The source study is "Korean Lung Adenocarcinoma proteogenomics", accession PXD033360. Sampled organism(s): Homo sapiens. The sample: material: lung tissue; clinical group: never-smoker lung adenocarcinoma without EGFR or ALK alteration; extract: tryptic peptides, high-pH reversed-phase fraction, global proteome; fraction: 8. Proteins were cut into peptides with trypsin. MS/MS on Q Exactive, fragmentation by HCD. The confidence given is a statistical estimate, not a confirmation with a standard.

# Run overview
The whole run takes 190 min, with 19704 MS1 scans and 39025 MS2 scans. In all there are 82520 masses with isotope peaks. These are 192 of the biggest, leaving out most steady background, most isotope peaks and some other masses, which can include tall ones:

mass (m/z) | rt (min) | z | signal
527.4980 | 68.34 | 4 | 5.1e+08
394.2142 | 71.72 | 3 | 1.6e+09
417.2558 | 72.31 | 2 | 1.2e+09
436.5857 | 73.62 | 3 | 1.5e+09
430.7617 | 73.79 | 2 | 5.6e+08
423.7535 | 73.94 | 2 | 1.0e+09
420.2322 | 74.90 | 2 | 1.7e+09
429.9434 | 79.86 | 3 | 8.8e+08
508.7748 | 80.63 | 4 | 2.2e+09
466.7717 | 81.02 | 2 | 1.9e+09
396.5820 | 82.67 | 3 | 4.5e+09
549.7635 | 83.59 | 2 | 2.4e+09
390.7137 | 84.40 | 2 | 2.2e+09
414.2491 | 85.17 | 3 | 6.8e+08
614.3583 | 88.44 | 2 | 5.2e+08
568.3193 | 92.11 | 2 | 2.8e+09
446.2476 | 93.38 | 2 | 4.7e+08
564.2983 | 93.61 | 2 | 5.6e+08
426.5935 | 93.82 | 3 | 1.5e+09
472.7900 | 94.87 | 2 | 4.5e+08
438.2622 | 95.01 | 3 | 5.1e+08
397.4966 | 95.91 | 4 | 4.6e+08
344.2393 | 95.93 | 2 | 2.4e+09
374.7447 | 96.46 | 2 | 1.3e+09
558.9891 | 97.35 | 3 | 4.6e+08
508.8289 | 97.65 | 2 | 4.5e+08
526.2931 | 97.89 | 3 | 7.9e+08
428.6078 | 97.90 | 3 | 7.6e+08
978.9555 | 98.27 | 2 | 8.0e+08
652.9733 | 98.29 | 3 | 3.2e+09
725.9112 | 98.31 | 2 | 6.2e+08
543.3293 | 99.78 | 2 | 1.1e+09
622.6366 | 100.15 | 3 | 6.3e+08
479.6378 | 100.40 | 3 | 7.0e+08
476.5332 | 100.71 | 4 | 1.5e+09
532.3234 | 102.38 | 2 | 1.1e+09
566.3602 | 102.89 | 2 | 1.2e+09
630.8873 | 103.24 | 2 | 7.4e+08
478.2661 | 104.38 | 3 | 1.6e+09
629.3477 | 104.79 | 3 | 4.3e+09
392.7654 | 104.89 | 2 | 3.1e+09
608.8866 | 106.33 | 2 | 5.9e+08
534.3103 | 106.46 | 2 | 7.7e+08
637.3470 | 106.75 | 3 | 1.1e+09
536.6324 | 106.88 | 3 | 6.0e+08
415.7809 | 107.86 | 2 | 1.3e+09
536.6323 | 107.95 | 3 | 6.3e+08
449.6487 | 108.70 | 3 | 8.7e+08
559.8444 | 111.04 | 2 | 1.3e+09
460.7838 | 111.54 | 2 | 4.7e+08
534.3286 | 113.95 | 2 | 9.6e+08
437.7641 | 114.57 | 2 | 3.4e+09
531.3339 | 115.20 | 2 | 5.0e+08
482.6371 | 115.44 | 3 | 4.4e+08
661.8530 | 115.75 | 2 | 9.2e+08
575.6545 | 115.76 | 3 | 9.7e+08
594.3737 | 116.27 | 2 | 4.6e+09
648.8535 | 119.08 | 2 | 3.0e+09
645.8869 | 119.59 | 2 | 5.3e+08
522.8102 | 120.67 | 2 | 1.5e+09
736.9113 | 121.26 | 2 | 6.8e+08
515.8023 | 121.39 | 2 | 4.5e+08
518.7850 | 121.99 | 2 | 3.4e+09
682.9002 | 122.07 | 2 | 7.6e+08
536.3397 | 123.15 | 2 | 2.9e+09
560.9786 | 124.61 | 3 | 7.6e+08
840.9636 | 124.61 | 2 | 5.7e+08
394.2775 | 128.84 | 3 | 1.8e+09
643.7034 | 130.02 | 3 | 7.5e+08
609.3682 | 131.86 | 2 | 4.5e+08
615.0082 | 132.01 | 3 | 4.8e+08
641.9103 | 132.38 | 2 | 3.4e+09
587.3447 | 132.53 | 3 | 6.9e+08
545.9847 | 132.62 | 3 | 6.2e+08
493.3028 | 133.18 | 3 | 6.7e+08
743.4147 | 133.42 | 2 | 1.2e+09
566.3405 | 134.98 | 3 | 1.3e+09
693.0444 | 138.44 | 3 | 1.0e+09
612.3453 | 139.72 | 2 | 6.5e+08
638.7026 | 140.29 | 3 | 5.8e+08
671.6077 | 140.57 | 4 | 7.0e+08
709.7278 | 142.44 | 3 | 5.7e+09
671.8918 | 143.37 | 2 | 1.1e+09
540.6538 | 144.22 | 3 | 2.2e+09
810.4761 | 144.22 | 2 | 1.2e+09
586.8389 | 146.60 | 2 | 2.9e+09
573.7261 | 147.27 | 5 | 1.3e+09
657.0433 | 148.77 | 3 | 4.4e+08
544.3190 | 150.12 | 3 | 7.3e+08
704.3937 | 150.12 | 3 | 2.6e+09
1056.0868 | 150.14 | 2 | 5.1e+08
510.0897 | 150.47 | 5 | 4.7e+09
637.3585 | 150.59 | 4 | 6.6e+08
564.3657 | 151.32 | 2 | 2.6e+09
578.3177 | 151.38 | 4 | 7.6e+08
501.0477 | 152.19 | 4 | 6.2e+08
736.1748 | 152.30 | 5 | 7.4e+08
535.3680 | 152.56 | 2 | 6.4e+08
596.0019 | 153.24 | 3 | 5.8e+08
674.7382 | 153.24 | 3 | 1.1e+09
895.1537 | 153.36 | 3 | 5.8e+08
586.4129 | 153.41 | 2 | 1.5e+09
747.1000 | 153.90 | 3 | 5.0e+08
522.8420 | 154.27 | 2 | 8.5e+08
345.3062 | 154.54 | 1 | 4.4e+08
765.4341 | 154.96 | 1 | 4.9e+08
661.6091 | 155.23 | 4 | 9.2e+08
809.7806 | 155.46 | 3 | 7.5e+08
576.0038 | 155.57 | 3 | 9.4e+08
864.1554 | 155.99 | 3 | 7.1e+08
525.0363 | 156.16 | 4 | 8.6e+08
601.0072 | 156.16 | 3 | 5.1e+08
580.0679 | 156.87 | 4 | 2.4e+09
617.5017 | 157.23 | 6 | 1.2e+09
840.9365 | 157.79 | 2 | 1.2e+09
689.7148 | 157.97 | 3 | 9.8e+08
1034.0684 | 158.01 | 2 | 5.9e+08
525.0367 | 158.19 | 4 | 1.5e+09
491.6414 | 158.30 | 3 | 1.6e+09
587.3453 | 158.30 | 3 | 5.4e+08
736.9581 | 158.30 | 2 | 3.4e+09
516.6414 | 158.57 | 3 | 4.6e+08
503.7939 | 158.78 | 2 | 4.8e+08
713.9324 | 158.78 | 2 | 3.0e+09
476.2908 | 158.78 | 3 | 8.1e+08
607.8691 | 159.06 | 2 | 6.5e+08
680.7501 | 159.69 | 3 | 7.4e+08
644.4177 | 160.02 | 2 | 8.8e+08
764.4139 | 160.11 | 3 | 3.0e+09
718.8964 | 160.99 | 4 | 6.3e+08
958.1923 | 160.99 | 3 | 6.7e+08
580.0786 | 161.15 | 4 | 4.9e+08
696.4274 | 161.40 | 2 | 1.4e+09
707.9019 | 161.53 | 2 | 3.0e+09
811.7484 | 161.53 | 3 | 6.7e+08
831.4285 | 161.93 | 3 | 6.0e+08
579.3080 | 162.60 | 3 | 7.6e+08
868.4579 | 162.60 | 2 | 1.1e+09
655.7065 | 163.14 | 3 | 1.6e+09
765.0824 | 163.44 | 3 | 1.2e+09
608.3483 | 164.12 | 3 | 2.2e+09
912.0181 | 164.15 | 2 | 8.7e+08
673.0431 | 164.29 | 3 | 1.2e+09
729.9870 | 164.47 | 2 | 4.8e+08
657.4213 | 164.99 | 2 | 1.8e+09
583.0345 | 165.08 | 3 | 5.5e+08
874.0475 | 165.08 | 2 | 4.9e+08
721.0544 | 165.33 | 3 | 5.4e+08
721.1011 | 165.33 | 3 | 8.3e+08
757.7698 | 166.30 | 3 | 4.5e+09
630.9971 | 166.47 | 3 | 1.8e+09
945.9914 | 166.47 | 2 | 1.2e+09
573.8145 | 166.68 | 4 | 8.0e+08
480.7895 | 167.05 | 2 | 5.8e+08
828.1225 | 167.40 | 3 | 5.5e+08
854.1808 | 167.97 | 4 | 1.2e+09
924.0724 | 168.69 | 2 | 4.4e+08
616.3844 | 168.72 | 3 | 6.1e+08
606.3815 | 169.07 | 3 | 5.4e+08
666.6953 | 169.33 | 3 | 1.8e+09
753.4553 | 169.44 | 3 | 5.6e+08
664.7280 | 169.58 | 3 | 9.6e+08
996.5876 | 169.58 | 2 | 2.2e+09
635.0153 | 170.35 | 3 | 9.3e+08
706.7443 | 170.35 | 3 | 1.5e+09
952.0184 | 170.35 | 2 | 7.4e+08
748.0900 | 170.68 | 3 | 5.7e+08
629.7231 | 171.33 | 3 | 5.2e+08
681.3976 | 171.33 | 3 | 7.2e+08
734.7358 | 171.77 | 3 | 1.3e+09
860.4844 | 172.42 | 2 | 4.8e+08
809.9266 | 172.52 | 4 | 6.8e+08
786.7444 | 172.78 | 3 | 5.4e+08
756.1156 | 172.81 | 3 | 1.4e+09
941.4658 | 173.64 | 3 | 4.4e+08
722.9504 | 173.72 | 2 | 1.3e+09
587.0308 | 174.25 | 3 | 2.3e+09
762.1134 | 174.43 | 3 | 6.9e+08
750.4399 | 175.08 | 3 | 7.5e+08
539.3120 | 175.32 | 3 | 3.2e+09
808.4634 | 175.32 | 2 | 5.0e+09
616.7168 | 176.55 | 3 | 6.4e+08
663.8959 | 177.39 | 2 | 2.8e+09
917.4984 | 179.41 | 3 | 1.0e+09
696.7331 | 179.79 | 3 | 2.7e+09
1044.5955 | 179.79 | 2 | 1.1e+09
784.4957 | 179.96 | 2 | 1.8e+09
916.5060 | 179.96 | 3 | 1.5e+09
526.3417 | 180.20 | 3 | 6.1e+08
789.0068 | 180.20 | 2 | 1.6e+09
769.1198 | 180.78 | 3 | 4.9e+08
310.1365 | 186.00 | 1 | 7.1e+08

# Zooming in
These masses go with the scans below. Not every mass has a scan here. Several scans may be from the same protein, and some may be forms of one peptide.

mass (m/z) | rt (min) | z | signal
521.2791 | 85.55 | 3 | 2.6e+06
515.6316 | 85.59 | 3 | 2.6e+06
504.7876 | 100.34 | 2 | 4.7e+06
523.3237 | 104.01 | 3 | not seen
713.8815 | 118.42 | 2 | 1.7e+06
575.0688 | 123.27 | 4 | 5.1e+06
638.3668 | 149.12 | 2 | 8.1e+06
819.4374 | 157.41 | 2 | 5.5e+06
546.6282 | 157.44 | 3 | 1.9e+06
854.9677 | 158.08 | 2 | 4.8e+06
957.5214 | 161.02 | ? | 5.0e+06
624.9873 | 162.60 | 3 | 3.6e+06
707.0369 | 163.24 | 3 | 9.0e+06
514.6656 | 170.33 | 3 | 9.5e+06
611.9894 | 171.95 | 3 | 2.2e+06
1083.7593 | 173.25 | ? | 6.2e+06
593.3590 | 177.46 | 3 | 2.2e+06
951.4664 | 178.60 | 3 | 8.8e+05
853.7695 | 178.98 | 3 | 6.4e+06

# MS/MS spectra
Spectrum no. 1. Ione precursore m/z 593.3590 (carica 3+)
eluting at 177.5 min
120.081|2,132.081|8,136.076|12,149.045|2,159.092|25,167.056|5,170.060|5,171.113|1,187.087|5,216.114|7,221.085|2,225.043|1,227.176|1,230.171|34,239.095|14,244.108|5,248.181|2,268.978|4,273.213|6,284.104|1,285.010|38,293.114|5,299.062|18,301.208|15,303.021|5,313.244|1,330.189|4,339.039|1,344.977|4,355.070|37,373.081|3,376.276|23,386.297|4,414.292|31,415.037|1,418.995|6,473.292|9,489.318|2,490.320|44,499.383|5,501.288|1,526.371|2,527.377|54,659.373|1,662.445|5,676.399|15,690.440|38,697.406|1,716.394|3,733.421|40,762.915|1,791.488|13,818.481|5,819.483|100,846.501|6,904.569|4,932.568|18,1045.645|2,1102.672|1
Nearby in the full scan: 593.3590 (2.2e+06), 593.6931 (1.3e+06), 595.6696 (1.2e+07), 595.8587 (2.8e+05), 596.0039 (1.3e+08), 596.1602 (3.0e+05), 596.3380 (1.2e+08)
Marked peaks: 376.28 y1, 490.32 y2, 676.40 y3, 733.42 y4, 846.50 y5, 301.21 b1, 414.29 b2, 527.38 b3, 690.44 b4, 819.48 b5, 932.57 b6, 1045.65 b7, 1102.67 b8, 473.29 y2-NH3, 659.37 y3-NH3, 330.19 y3-NH3²⁺, 716.39 y4-NH3, 273.21 a1, 386.30 a2, 499.38 a3, 662.45 a4, 791.49 a5, 904.57 a6, 171.11 internal-IG, 216.11 internal-GW-CO, 227.18 internal-LI, 244.11 internal-GW, 293.11 internal-YE, 136.08 Imm-Y, 159.09 Imm-W, 230.17 cleaved tag
Best candidate: (tmt)-ALIYEIIGWNK(tmt) (prob. 0.99)

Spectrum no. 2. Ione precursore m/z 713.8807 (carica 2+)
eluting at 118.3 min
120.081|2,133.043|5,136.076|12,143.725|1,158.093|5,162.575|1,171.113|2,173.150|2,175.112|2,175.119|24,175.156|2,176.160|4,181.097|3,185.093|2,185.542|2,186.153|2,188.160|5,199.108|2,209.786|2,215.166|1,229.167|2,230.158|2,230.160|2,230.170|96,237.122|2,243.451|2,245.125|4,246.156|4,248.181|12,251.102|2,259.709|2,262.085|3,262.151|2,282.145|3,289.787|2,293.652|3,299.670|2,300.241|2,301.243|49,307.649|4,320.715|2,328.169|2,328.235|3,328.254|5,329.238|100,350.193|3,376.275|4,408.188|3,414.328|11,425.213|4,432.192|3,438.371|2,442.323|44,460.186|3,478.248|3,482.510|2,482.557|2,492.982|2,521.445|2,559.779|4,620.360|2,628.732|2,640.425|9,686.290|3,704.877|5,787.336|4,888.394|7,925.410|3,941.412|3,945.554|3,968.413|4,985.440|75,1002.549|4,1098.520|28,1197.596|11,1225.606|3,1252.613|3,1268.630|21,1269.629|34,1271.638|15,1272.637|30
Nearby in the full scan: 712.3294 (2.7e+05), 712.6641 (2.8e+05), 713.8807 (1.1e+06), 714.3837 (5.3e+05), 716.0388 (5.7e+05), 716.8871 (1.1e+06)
Marked peaks: 175.12 y1, 262.15 y2, 425.21 y3, 686.29 y5, 787.34 y6, 888.39 y7, 985.44 y8, 1098.52 y9, 329.24 b1, 442.32 b2, 640.43 b4, 1002.55 b7, 158.09 y1-NH3, 245.13 y2-NH3, 408.19 y3-NH3, 968.41 y8-NH3, 301.24 a1, 414.33 a2, 704.88 p-H2O²⁺, 171.11 internal-PT-CO, 181.10 internal-PT-H2O, 199.11 internal-PT, 251.10 internal-YS, 262.09 internal-TC(cam), 460.19 internal-PTTC(cam), 133.04 Imm-C(cam), 136.08 Imm-Y, 230.17 cleaved tag
Best candidate: (tmt)-VIPTTC(cam)TYSR (prob. 0.99)

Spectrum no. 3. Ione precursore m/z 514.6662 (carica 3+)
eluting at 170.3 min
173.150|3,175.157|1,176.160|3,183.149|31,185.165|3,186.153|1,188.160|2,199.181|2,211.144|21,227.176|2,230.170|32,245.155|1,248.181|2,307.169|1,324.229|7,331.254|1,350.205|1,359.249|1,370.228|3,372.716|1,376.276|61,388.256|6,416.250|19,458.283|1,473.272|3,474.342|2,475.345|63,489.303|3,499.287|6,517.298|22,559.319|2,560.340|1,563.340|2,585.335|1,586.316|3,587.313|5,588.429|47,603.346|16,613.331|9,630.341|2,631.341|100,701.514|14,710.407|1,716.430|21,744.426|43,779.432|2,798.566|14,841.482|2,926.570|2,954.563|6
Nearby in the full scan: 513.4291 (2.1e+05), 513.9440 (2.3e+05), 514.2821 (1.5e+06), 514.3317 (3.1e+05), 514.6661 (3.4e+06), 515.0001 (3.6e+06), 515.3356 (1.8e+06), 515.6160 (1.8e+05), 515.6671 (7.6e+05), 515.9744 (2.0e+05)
Marked peaks: 376.28 y1, 475.35 y2, 588.43 y3, 701.51 y4, 798.57 y5, 416.25 b1, 517.30 b2, 631.34 b3, 744.43 b4, 841.48 b5, 954.56 b6, 359.25 y1-NH3, 499.29 b2-H2O, 613.33 b3-H2O, 388.26 a1, 489.30 a2, 603.35 a3, 716.43 a4, 926.57 a6, 183.15 internal-IP-CO, 199.18 internal-LL-CO, 211.14 internal-IP, 227.18 internal-LL, 324.23 internal-IPL, 230.17 cleaved tag
Best candidate: (tmt)-WTNIPLLVK(tmt) (prob. 0.99)

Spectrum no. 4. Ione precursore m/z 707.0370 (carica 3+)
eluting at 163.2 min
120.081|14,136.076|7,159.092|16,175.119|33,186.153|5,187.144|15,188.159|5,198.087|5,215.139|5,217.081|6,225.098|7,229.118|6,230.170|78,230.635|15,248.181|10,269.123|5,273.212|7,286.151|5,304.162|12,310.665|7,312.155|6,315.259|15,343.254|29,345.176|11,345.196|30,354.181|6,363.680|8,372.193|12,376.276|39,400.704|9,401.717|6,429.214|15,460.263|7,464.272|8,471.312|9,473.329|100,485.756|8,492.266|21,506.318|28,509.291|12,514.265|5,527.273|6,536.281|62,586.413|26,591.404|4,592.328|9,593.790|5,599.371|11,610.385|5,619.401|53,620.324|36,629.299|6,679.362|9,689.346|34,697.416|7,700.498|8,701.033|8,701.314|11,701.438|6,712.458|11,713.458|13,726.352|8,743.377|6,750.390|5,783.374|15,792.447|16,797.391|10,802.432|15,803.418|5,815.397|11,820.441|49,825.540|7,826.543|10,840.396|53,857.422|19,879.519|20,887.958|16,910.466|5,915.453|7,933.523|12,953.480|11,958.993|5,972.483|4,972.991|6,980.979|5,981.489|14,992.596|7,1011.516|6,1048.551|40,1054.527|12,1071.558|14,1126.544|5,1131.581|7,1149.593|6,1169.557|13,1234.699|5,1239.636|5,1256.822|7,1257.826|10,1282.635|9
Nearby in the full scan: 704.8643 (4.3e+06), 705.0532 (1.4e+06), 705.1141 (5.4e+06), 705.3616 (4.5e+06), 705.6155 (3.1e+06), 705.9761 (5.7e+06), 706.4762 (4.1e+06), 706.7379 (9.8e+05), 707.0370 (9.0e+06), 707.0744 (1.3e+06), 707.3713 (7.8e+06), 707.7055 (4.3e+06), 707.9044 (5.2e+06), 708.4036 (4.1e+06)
Marked peaks: 175.12 y1, 304.16 y2, 460.26 y3, 230.64 y3²⁺, 743.38 y6, 372.19 y6²⁺, 400.70 y7²⁺, 857.42 y8, 429.21 y8²⁺, 485.76 y9²⁺, 1071.56 y10, 536.28 y10²⁺, 593.79 y11²⁺, 750.39 y14²⁺, 887.96 y16²⁺, 345.20 b1, 492.27 b2, 620.32 b3, 820.44 b5, 933.52 b6, 1048.55 b7, 1149.59 b8, 972.99 b16²⁺, 286.15 y2-H2O, 629.30 y5-NH3, 726.35 y6-NH3, 363.68 y6-NH3²⁺, 783.37 y7-NH3, 840.40 y8-NH3, 953.48 y9-NH3, 1054.53 y10-NH3, 527.27 y10-H2O²⁺, 1169.56 y11-NH3, 1282.64 y12-NH3, 689.35 b4-H2O, 802.43 b5-H2O, 803.42 b5-NH3, 1131.58 b8-H2O, 464.27 a2, 592.33 a3, 792.45 a5, 701.03 p-H2O³⁺, 187.14 internal-TL-CO, 215.14 internal-TL, 217.08 internal-DT, 229.12 internal-LD, 269.12 internal-GGPG, 120.08 Imm-F, 230.17 cleaved tag
Best candidate: (tmt)-DFQSILDTLGGPGERER (prob. 0.99)

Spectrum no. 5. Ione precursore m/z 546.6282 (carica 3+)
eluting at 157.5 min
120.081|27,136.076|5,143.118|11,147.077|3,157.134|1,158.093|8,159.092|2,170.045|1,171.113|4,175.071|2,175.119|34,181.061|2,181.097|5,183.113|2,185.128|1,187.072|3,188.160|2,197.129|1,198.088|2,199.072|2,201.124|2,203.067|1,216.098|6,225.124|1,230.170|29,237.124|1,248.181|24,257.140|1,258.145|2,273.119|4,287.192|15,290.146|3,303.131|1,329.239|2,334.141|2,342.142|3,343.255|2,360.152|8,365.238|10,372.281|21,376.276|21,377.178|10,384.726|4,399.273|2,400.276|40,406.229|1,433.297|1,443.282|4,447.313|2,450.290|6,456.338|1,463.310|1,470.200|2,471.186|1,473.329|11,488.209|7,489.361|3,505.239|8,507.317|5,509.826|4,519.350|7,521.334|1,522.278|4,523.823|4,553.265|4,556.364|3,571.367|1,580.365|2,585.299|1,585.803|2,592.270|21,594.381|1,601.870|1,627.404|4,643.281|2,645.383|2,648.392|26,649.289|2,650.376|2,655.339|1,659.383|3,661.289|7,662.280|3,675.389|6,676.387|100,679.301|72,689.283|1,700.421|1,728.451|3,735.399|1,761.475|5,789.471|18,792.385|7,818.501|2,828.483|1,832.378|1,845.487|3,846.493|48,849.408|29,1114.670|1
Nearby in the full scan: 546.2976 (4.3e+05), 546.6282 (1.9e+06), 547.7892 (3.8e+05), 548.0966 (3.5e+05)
Marked peaks: 175.12 y1, 290.15 y2, 377.18 y3, 505.24 y4, 592.27 y5, 679.30 y6, 792.39 y7, 849.41 y8, 287.19 b1, 400.28 b2, 676.39 b4, 789.47 b5, 846.49 b6, 158.09 y1-NH3, 273.12 y2-NH3, 360.15 y3-NH3, 488.21 y4-NH3, 661.29 y6-H2O, 662.28 y6-NH3, 832.38 y8-NH3, 828.48 b6-H2O, 372.28 a2, 519.35 a3, 648.39 a4, 761.48 a5, 818.50 a6, 143.12 internal-LG-CO, 147.08 internal-SS-CO, 171.11 internal-LG, 175.07 internal-SS, 183.11 internal-IS-H2O, 198.09 internal-SQ-H2O, 201.12 internal-IS, 203.07 internal-SD, 216.10 internal-SQ, 258.15 internal-GIS, 303.13 internal-SSQ, 120.08 Imm-F, 230.17 cleaved tag
Best candidate: (tmt)-GIFELGISSQSDR (prob. 0.99)

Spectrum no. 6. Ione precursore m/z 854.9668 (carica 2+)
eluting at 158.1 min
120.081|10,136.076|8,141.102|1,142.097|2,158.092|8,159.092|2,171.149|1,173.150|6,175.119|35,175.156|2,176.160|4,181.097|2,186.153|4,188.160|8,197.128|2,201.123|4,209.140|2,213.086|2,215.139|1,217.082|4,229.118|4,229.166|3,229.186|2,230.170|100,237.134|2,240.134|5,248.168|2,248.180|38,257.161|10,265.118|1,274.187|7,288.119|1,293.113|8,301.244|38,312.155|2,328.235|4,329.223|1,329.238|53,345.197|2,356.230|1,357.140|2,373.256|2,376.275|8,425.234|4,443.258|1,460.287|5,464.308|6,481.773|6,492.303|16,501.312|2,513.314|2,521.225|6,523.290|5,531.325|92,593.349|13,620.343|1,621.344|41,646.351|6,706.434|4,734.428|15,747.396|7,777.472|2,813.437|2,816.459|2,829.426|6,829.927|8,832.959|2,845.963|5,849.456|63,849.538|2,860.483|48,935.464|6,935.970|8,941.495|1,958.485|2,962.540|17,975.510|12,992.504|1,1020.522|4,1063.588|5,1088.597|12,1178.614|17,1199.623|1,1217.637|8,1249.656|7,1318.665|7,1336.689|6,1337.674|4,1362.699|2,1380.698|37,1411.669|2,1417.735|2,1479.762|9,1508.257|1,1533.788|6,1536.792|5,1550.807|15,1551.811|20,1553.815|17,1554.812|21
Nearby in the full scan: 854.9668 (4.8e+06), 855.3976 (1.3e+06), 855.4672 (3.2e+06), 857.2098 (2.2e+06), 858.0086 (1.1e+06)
Marked peaks: 175.12 y1, 274.19 y2, 373.26 y3, 460.29 y4, 531.33 y5, 646.35 y6, 747.40 y7, 860.48 y8, 975.51 y9, 1088.60 y10, 1217.64 y11, 1380.70 y12, 329.24 b1, 492.30 b2, 621.34 b3, 734.43 b4, 849.46 b5, 962.54 b6, 1063.59 b7, 1178.61 b8, 1249.66 b9, 1336.69 b10, 158.09 y1-NH3, 257.16 y2-NH3, 356.23 y3-NH3, 443.26 y4-NH3, 513.31 y5-H2O, 958.49 y9-NH3, 1199.62 y11-H2O, 1362.70 y12-H2O, 1318.67 b10-H2O, 1417.74 b11-H2O, 301.24 a1, 464.31 a2, 593.35 a3, 706.43 a4, 845.96 p-H2O²⁺, 197.13 internal-IT-H2O, 201.12 internal-ID-CO, 215.14 internal-IT, 217.08 internal-TD, 229.12 internal-ID, 265.12 internal-YE-CO, 288.12 internal-TDA, 293.11 internal-YE, 521.23 internal-YEID, 136.08 Imm-Y, 230.17 cleaved tag
Best candidate: (tmt)-VYEIDITDASVVR (prob. 0.99)

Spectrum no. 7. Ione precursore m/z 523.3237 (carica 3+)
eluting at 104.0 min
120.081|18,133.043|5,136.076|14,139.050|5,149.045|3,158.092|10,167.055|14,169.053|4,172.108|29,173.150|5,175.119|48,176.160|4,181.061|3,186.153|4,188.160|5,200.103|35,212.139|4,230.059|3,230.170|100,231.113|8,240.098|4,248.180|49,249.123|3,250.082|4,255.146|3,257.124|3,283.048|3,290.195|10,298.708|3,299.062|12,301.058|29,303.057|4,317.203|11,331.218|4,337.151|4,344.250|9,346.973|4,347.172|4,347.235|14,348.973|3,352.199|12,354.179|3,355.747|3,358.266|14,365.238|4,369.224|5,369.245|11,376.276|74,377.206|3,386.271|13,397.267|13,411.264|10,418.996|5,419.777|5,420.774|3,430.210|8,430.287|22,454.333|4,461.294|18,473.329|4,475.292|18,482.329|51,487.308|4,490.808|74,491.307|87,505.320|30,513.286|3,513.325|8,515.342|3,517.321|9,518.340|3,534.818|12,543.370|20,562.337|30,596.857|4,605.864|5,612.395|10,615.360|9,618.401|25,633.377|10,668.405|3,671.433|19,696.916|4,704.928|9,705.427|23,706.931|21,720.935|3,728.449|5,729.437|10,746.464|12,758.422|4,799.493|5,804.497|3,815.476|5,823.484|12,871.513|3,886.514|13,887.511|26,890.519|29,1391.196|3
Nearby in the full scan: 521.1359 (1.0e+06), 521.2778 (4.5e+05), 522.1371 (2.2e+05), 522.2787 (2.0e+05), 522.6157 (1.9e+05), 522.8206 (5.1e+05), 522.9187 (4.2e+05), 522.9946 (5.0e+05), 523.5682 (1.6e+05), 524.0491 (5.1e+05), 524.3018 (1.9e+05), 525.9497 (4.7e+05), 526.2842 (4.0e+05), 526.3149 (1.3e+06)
Marked peaks: none
Best candidate: no confident match

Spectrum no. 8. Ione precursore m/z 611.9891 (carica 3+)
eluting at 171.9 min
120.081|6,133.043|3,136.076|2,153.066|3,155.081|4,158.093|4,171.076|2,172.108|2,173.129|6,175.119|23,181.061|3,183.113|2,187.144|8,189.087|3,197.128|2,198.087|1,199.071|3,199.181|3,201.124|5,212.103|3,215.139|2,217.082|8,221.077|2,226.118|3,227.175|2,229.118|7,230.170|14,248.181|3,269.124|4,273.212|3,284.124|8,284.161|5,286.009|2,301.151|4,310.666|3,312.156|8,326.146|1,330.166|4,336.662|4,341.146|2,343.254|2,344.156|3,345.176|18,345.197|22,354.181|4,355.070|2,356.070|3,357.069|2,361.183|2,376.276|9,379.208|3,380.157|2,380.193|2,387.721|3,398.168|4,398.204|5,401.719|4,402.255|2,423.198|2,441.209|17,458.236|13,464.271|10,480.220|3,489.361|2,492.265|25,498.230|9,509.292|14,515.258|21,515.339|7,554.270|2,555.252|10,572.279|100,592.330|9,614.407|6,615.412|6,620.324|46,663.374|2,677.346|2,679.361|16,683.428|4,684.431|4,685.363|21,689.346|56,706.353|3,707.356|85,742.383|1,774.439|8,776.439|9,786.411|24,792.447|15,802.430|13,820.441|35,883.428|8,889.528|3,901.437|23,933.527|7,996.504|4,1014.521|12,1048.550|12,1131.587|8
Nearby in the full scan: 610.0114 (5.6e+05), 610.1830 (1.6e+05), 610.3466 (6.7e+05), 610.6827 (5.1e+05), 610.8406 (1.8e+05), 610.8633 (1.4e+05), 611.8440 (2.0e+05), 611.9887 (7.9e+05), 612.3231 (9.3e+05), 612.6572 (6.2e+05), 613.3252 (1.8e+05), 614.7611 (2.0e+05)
Against scan 4, this peptide measures about 285.14 Da lighter. The peaks in common include that scan's b1, b2, b3, b5, b6, b7 and y1. Moved by the same mass: scan 4's y6 to 458.24 (y4 here), y8 to 572.28 (y6 here), y10 to 786.41 (y8 here).
Marked peaks: 175.12 y1, 361.18 y3, 458.24 y4, 515.26 y5, 572.28 y6, 685.36 y7, 786.41 y8, 901.44 y9, 1014.52 y10, 345.20 b1, 492.27 b2, 620.32 b3, 707.36 b4, 820.44 b5, 933.53 b6, 1048.55 b7, 158.09 y1-NH3, 344.16 y3-NH3, 441.21 y4-NH3, 498.23 y5-NH3, 554.27 y6-H2O, 555.25 y6-NH3, 883.43 y9-H2O, 996.50 y10-H2O, 689.35 b4-H2O, 802.43 b5-H2O, 1131.59 b8-H2O, 464.27 a2, 592.33 a3, 679.36 a4, 792.45 a5, 155.08 internal-GP, 173.13 internal-SI-CO, 183.11 internal-SI-H2O, 187.14 internal-TL-CO, 189.09 internal-DT-CO, 197.13 internal-TL-H2O, 199.07 internal-DT-H2O, 199.18 internal-IL-CO, 201.12 internal-SI, 212.10 internal-GGP, 215.14 internal-TL, 217.08 internal-DT, 227.18 internal-IL, 229.12 internal-LD, 269.12 internal-GGPG, 284.12 internal-PGE, 312.16 internal-LDT-H2O, 330.17 internal-LDT, 341.15 internal-GPGE, 120.08 Imm-F, 230.17 cleaved tag
Best candidate: (tmt)-DFQSILDTLGGPGER (prob. 0.99)

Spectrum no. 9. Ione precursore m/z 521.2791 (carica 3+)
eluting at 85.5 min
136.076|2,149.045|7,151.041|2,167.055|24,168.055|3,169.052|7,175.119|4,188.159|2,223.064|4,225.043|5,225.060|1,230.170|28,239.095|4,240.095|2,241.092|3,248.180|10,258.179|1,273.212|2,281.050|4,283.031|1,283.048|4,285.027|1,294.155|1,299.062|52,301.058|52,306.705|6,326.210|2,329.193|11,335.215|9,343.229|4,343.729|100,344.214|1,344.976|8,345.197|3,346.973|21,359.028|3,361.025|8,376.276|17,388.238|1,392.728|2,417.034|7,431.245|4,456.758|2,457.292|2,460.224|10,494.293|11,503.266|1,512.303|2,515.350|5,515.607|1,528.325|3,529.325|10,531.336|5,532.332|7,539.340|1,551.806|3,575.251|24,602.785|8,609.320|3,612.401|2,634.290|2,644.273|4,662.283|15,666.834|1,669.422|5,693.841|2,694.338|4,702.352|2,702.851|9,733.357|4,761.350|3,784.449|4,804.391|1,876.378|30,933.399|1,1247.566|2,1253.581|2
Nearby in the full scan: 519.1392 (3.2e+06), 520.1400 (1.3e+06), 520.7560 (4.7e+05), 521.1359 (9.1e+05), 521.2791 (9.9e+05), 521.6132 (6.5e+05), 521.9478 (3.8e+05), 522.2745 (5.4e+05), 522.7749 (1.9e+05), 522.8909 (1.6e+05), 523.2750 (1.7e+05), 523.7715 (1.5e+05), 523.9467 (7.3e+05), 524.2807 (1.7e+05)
Marked peaks: 376.28 y1, 343.73 y4²⁺, 494.29 y7²⁺, 551.81 y8²⁺, 609.32 y9²⁺, 345.20 b1, 460.22 b2, 575.25 b3, 662.28 b4, 761.35 b5, 876.38 b6, 933.40 b7, 515.35 y2-NH3, 258.18 y2-NH3²⁺, 612.40 y3-NH3, 306.71 y3-NH3²⁺, 669.42 y4-NH3, 335.22 y4-NH3²⁺, 784.45 y5-NH3, 392.73 y5-NH3²⁺, 644.27 b4-H2O, 634.29 a4, 733.36 a5, 515.61 p-NH3³⁺, 230.17 cleaved tag
Best candidate: (tmt)-DDDSVDGPRK(tmt) (prob. 0.99)

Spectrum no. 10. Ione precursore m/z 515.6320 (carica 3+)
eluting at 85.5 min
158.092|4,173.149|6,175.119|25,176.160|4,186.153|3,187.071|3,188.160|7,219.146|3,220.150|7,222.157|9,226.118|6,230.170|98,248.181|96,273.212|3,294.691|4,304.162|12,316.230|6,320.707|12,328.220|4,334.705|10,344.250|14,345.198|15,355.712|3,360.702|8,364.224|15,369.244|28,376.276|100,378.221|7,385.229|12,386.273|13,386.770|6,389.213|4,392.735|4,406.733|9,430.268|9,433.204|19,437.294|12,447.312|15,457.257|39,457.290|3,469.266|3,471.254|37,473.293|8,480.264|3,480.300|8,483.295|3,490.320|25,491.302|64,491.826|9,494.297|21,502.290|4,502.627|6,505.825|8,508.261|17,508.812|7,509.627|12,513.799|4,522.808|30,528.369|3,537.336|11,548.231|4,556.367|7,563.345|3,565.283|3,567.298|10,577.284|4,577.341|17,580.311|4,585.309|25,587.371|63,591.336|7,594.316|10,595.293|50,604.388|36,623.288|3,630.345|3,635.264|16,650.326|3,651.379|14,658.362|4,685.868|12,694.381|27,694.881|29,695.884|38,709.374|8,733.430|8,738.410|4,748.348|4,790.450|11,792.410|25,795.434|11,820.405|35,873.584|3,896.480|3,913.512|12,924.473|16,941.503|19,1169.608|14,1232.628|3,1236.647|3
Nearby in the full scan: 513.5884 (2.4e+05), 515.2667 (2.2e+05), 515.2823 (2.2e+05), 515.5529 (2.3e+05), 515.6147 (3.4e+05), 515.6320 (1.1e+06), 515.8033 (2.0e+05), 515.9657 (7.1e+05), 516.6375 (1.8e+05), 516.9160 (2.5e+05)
Marked peaks: 376.28 y1, 491.30 y2, 604.39 y3, 733.43 y4, 790.45 y5, 580.31 y9²⁺, 386.27 b1, 334.71 b4²⁺, 378.22 b5²⁺, 406.73 b6²⁺, 941.50 b7, 471.25 b7²⁺, 1169.61 b9, 585.31 b9²⁺, 473.29 y2-H2O, 537.34 b3-NH3, 651.38 b4-NH3, 738.41 b5-NH3, 795.43 b6-NH3, 924.47 b7-NH3, 509.63 p-H2O³⁺, 230.17 cleaved tag
Best candidate: (tmt)-RPANSGELDK(tmt) (prob. 0.99)

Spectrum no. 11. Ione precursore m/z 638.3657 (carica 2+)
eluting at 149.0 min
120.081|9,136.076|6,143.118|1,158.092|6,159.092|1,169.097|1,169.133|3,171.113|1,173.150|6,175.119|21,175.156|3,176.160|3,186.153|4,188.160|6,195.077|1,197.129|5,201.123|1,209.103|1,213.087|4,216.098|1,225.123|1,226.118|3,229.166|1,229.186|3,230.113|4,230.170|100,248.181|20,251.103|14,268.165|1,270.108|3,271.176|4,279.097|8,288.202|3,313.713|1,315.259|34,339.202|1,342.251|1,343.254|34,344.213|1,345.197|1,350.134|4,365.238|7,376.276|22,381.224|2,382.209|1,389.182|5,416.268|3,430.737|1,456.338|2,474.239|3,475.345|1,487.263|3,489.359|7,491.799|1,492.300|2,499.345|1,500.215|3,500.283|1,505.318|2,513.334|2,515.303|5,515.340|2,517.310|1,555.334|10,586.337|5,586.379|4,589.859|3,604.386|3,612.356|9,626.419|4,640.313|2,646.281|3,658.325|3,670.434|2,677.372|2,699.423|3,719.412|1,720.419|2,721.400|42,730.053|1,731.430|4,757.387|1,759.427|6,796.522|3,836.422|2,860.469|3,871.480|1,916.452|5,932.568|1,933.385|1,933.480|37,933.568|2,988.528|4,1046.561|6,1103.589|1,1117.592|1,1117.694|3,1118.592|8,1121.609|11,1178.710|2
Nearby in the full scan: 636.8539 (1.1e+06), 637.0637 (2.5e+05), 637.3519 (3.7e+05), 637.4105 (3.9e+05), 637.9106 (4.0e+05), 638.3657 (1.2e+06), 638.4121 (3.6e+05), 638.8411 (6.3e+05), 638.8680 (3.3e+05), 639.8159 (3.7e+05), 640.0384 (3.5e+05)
Marked peaks: 175.12 y1, 288.20 y2, 517.31 y4, 721.40 y6, 836.42 y7, 933.48 y8, 343.25 b1, 555.33 b3, 612.36 b4, 759.43 b5, 860.47 b6, 988.53 b7, 158.09 y1-NH3, 271.18 y2-NH3, 500.28 y4-NH3, 916.45 y8-NH3, 315.26 a1, 731.43 a5, 270.11 internal-PDG, 646.28 internal-PDGFTQ, 120.08 Imm-F, 230.17 cleaved tag
Best candidate: (tmt)-LPDGFTQLR (prob. 0.99)

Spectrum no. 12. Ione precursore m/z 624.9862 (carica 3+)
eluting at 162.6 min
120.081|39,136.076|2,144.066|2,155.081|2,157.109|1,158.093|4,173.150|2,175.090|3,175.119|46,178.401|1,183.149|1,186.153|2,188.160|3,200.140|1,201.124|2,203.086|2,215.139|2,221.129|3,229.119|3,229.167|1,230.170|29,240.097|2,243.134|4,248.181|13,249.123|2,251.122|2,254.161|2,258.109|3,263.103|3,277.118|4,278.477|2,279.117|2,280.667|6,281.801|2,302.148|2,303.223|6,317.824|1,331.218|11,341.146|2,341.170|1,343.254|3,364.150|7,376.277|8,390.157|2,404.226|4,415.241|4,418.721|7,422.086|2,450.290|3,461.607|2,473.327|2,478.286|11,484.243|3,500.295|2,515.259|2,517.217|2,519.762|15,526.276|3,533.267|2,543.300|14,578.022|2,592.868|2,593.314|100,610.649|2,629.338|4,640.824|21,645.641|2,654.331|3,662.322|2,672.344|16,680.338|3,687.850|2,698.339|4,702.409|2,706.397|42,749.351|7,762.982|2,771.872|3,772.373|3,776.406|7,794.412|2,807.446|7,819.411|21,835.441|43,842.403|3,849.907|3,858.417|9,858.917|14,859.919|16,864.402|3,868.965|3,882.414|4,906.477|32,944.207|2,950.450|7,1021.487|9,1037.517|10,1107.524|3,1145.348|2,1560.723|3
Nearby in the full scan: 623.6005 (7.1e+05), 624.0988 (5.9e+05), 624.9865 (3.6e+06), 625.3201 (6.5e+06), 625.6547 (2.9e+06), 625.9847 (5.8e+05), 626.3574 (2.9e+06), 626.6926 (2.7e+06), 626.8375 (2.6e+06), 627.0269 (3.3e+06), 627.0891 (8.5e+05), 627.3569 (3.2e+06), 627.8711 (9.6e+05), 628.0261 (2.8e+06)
Marked peaks: 175.12 y1, 280.67 y4²⁺, 418.72 y6²⁺, 484.24 y7²⁺, 519.76 y8²⁺, 640.82 y10²⁺, 698.34 y11²⁺, 771.87 y12²⁺, 331.22 b1, 478.29 b2, 593.31 b3, 706.40 b4, 835.44 b5, 906.48 b6, 1037.52 b7, 157.11 y1-H2O, 158.09 y1-NH3, 415.24 y3-NH3, 543.30 y4-NH3, 672.34 y5-NH3, 819.41 y6-NH3, 950.45 y7-NH3, 1021.49 y8-NH3, 303.22 a1, 450.29 a2, 807.45 a5, 175.09 internal-AM-CO, 201.12 internal-DL-CO, 203.09 internal-AM, 215.14 internal-LE-CO, 229.12 internal-DL, 240.10 internal-EQ-H2O, 243.13 internal-LE, 249.12 internal-FE-CO, 251.12 internal-MF-CO, 258.11 internal-EQ, 263.10 internal-FD, 277.12 internal-FE, 279.12 internal-MF, 515.26 internal-EQTR, 120.08 Imm-F, 230.17 cleaved tag, 772.37 y12²⁺ M+1
Best candidate: (tmt)-TFDLEAMFEQTRR (prob. 0.99)

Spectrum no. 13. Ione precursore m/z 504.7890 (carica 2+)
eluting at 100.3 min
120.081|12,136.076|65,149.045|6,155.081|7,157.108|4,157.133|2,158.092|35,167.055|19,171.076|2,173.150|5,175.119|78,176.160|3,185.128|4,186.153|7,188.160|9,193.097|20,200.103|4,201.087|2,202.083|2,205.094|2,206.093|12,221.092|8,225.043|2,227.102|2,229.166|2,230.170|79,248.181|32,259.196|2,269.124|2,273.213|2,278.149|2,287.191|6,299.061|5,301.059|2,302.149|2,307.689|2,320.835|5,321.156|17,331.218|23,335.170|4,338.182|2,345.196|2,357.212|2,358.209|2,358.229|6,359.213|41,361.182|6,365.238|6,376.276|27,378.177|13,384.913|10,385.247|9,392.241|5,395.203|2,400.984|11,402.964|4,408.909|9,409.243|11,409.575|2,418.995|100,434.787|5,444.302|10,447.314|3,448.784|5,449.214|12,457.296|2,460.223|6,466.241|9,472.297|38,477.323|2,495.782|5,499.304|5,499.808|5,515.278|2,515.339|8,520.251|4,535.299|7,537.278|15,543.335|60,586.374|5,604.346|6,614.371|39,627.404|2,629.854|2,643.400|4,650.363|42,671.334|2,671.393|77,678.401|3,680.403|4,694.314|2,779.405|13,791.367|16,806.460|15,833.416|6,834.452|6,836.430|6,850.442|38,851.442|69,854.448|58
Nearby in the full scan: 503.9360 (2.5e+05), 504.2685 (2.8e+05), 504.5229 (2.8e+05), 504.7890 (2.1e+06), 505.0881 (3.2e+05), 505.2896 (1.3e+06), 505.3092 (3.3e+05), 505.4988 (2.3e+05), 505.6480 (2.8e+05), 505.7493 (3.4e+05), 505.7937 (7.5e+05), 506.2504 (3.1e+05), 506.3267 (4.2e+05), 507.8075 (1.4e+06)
Marked peaks: 175.12 y1, 338.18 y2, 395.20 y3, 466.24 y4, 537.28 y5, 650.36 y6, 359.21 b1, 472.30 b2, 543.34 b3, 614.37 b4, 671.39 b5, 834.45 b6, 157.11 y1-H2O, 158.09 y1-NH3, 321.16 y2-NH3, 378.18 y3-NH3, 449.21 y4-NH3, 520.25 y5-NH3, 331.22 a1, 444.30 a2, 515.34 a3, 586.37 a4, 643.40 a5, 806.46 a6, 495.78 p-H2O²⁺, 157.13 internal-LA-CO, 185.13 internal-LA, 193.10 internal-GY-CO, 200.10 internal-AAG, 221.09 internal-GY, 136.08 Imm-Y, 230.17 cleaved tag
Best candidate: (tmt)-ELAAGYR (prob. 0.99)

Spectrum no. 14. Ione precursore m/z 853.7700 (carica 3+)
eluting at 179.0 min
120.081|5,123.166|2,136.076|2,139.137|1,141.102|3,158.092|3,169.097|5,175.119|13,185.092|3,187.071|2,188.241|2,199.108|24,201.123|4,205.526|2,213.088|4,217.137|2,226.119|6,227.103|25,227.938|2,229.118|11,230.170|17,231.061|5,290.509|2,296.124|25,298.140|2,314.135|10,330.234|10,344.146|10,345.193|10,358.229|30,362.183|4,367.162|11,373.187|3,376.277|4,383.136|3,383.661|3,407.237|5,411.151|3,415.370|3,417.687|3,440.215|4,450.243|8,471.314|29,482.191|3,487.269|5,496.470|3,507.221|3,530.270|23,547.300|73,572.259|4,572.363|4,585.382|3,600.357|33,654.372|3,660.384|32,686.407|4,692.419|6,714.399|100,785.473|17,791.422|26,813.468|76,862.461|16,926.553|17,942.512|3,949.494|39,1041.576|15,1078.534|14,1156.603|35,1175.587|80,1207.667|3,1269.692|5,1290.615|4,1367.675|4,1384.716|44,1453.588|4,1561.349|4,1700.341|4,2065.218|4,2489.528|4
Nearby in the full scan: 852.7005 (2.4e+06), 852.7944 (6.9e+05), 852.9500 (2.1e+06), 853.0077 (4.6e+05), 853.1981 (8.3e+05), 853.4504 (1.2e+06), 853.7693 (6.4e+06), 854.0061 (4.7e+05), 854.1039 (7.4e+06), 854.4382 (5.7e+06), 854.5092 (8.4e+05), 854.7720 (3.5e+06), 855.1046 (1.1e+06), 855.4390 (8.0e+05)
Marked peaks: 175.12 y1, 450.24 y4, 547.30 y5, 660.38 y6, 791.42 y7, 862.46 y8, 949.49 y9, 1078.53 y10, 1175.59 y11, 1290.62 y12, 358.23 b1, 471.31 b2, 600.36 b3, 714.40 b4, 813.47 b5, 926.55 b6, 1041.58 b7, 1156.60 b8, 1269.69 b9, 1384.72 b10, 158.09 y1-NH3, 362.18 y3-NH3, 530.27 y5-NH3, 330.23 a1, 572.36 a3, 686.41 a4, 785.47 a5, 141.10 internal-PA-CO, 169.10 internal-PA, 185.09 internal-DP-CO, 199.11 internal-PE-CO, 201.12 internal-LD-CO, 213.09 internal-DP, 226.12 internal-PAG, 227.10 internal-PE, 229.12 internal-LD, 231.06 internal-DD, 296.12 internal-PES-H2O, 314.14 internal-PES, 344.15 internal-LDD, 373.19 internal-PAGF, 120.08 Imm-F, 230.17 cleaved tag
Best candidate: (tmt)-QLENVLDDLDPESAMLPAGFR (prob. 0.99)

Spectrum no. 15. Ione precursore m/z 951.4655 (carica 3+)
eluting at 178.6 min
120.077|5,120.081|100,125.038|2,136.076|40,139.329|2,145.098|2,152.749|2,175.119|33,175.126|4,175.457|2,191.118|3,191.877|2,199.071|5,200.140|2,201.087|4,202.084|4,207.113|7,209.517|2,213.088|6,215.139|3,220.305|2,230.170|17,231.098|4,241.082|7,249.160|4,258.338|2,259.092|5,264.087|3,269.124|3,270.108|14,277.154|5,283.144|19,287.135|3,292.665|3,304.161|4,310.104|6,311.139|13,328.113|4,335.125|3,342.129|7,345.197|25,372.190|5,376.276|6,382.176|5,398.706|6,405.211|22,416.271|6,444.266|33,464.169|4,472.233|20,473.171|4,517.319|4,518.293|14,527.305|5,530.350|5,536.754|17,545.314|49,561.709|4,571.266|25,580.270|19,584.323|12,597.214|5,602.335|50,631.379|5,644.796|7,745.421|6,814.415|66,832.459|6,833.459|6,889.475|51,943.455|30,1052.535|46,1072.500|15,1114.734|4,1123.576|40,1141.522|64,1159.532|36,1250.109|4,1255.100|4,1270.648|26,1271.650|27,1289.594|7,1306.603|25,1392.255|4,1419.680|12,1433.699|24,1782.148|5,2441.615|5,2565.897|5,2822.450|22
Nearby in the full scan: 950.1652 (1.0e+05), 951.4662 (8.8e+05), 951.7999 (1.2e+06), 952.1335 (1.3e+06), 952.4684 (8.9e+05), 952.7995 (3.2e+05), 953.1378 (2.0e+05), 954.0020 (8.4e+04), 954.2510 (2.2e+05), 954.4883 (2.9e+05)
Marked peaks: 175.12 y1, 304.16 y2, 405.21 y3, 518.29 y4, 631.38 y5, 745.42 y6, 832.46 y7, 889.48 y8, 1052.54 y9, 1123.58 y10, 1270.65 y11, 1433.70 y12, 345.20 b1, 444.27 b2, 545.31 b3, 602.34 b4, 814.42 b6, 943.46 b7, 1072.50 b8, 1159.53 b9, 1306.60 b10, 1419.68 b11, 287.14 y2-NH3, 527.31 b3-H2O, 584.32 b4-H2O, 1141.52 b9-H2O, 416.27 a2, 517.32 a3, 202.08 internal-SN, 213.09 internal-PD, 215.14 internal-LT, 231.10 internal-TE, 241.08 internal-EE-H2O, 249.16 internal-LY-CO, 259.09 internal-EE, 270.11 internal-GPD, 277.15 internal-LY, 283.14 internal-YF-CO, 311.14 internal-YF, 342.13 internal-PDE, 372.19 internal-GSNL, 382.18 internal-YFA, 120.08 Imm-F, 136.08 Imm-Y, 230.17 cleaved tag, 833.46 y7 M+1, 1271.65 y11 M+1
Best candidate: (tmt)-DVTGPDEESFLYFAYGSNLLTER (prob. 0.99)

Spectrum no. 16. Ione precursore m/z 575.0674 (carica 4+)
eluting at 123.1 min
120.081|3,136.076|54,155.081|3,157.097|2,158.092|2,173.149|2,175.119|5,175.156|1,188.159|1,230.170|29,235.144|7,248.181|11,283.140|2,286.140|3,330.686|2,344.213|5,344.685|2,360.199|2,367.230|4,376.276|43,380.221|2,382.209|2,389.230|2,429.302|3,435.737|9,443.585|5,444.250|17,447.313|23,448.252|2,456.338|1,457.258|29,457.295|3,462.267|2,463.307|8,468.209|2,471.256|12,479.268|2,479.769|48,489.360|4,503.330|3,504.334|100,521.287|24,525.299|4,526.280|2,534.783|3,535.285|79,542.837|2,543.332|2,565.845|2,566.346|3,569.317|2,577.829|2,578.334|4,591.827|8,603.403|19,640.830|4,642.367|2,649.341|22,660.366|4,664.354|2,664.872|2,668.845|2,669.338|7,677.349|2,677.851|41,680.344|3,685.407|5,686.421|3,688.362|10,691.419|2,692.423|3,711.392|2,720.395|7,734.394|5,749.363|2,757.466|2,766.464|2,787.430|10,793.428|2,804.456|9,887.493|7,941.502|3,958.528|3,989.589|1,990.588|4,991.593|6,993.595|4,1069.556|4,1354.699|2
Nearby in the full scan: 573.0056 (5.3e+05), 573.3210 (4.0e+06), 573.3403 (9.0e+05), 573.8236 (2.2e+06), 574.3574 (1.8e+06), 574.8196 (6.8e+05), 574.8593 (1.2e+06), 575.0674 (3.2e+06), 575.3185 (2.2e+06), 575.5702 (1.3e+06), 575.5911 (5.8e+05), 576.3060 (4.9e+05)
Marked peaks: 376.28 y1, 447.31 y2, 504.33 y3, 603.40 y4, 766.46 y5, 367.23 b1, 525.30 b3, 688.36 b4, 344.69 b4²⁺, 787.43 b5, 429.30 y2-H2O, 941.50 b7-CH4SO, 1069.56 b8-CH4SO, 1354.70 b11-CH4SO, 660.37 a4, 286.14 internal-IDG, 136.08 Imm-Y, 230.17 cleaved tag
Best candidate: (tmt)-HTGYVM(ox)AQIDGLYVGAK(tmt) (prob. 0.85)

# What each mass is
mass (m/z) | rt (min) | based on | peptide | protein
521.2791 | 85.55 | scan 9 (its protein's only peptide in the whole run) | (tmt)-DDDSVDGPRK(tmt) | ATP11A (rests on one peptide)
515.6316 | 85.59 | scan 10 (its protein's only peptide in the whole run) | (tmt)-RPANSGELDK(tmt) | DIDO1 (rests on one peptide)
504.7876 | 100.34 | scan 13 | (tmt)-ELAAGYR | CPD
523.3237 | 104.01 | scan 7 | unknown | -
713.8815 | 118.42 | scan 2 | (tmt)-VIPTTC(cam)TYSR | WDR70
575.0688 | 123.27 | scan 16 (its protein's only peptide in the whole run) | (tmt)-HTGYVM(ox)AQIDGLYVGAK(tmt) | PLBD1 (rests on one peptide)
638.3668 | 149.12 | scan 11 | (tmt)-LPDGFTQLR | SCRIB
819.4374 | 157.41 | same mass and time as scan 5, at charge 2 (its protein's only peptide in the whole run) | (tmt)-GIFELGISSQSDR | C8B (rests on one peptide)
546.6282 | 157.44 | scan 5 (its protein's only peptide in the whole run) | (tmt)-GIFELGISSQSDR | C8B (rests on one peptide)
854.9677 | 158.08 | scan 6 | (tmt)-VYEIDITDASVVR | WDR70
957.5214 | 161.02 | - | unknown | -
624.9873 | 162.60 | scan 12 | (tmt)-TFDLEAMFEQTRR | WDR70
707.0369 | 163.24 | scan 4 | (tmt)-DFQSILDTLGGPGERER | C7orf25
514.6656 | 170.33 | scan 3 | (tmt)-WTNIPLLVK(tmt) | IPO9
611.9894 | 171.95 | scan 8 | (tmt)-DFQSILDTLGGPGER | C7orf25
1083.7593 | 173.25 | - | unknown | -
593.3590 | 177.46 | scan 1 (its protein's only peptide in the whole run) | (tmt)-ALIYEIIGWNK(tmt) | IFT70A (rests on one peptide)
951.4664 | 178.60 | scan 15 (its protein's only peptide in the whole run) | (tmt)-DVTGPDEESFLYFAYGSNLLTER | GGCT (rests on one peptide)
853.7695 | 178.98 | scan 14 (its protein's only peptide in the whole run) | (tmt)-QLENVLDDLDPESAMLPAGFR | TMOD2 (rests on one peptide)

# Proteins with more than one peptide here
- Scans 2, 6 and 12: 3 peptides of WD repeat-containing protein 70 (WDR70, Q9NW82). These scans cover residues 36-48, 333-342 and 464-476 of its 654 residues.
- Scans 4 and 8: 2 peptides of UPF0415 protein C7orf25 (C7orf25, Q9BPX7). These scans cover residues 310-326 of its 421 residues.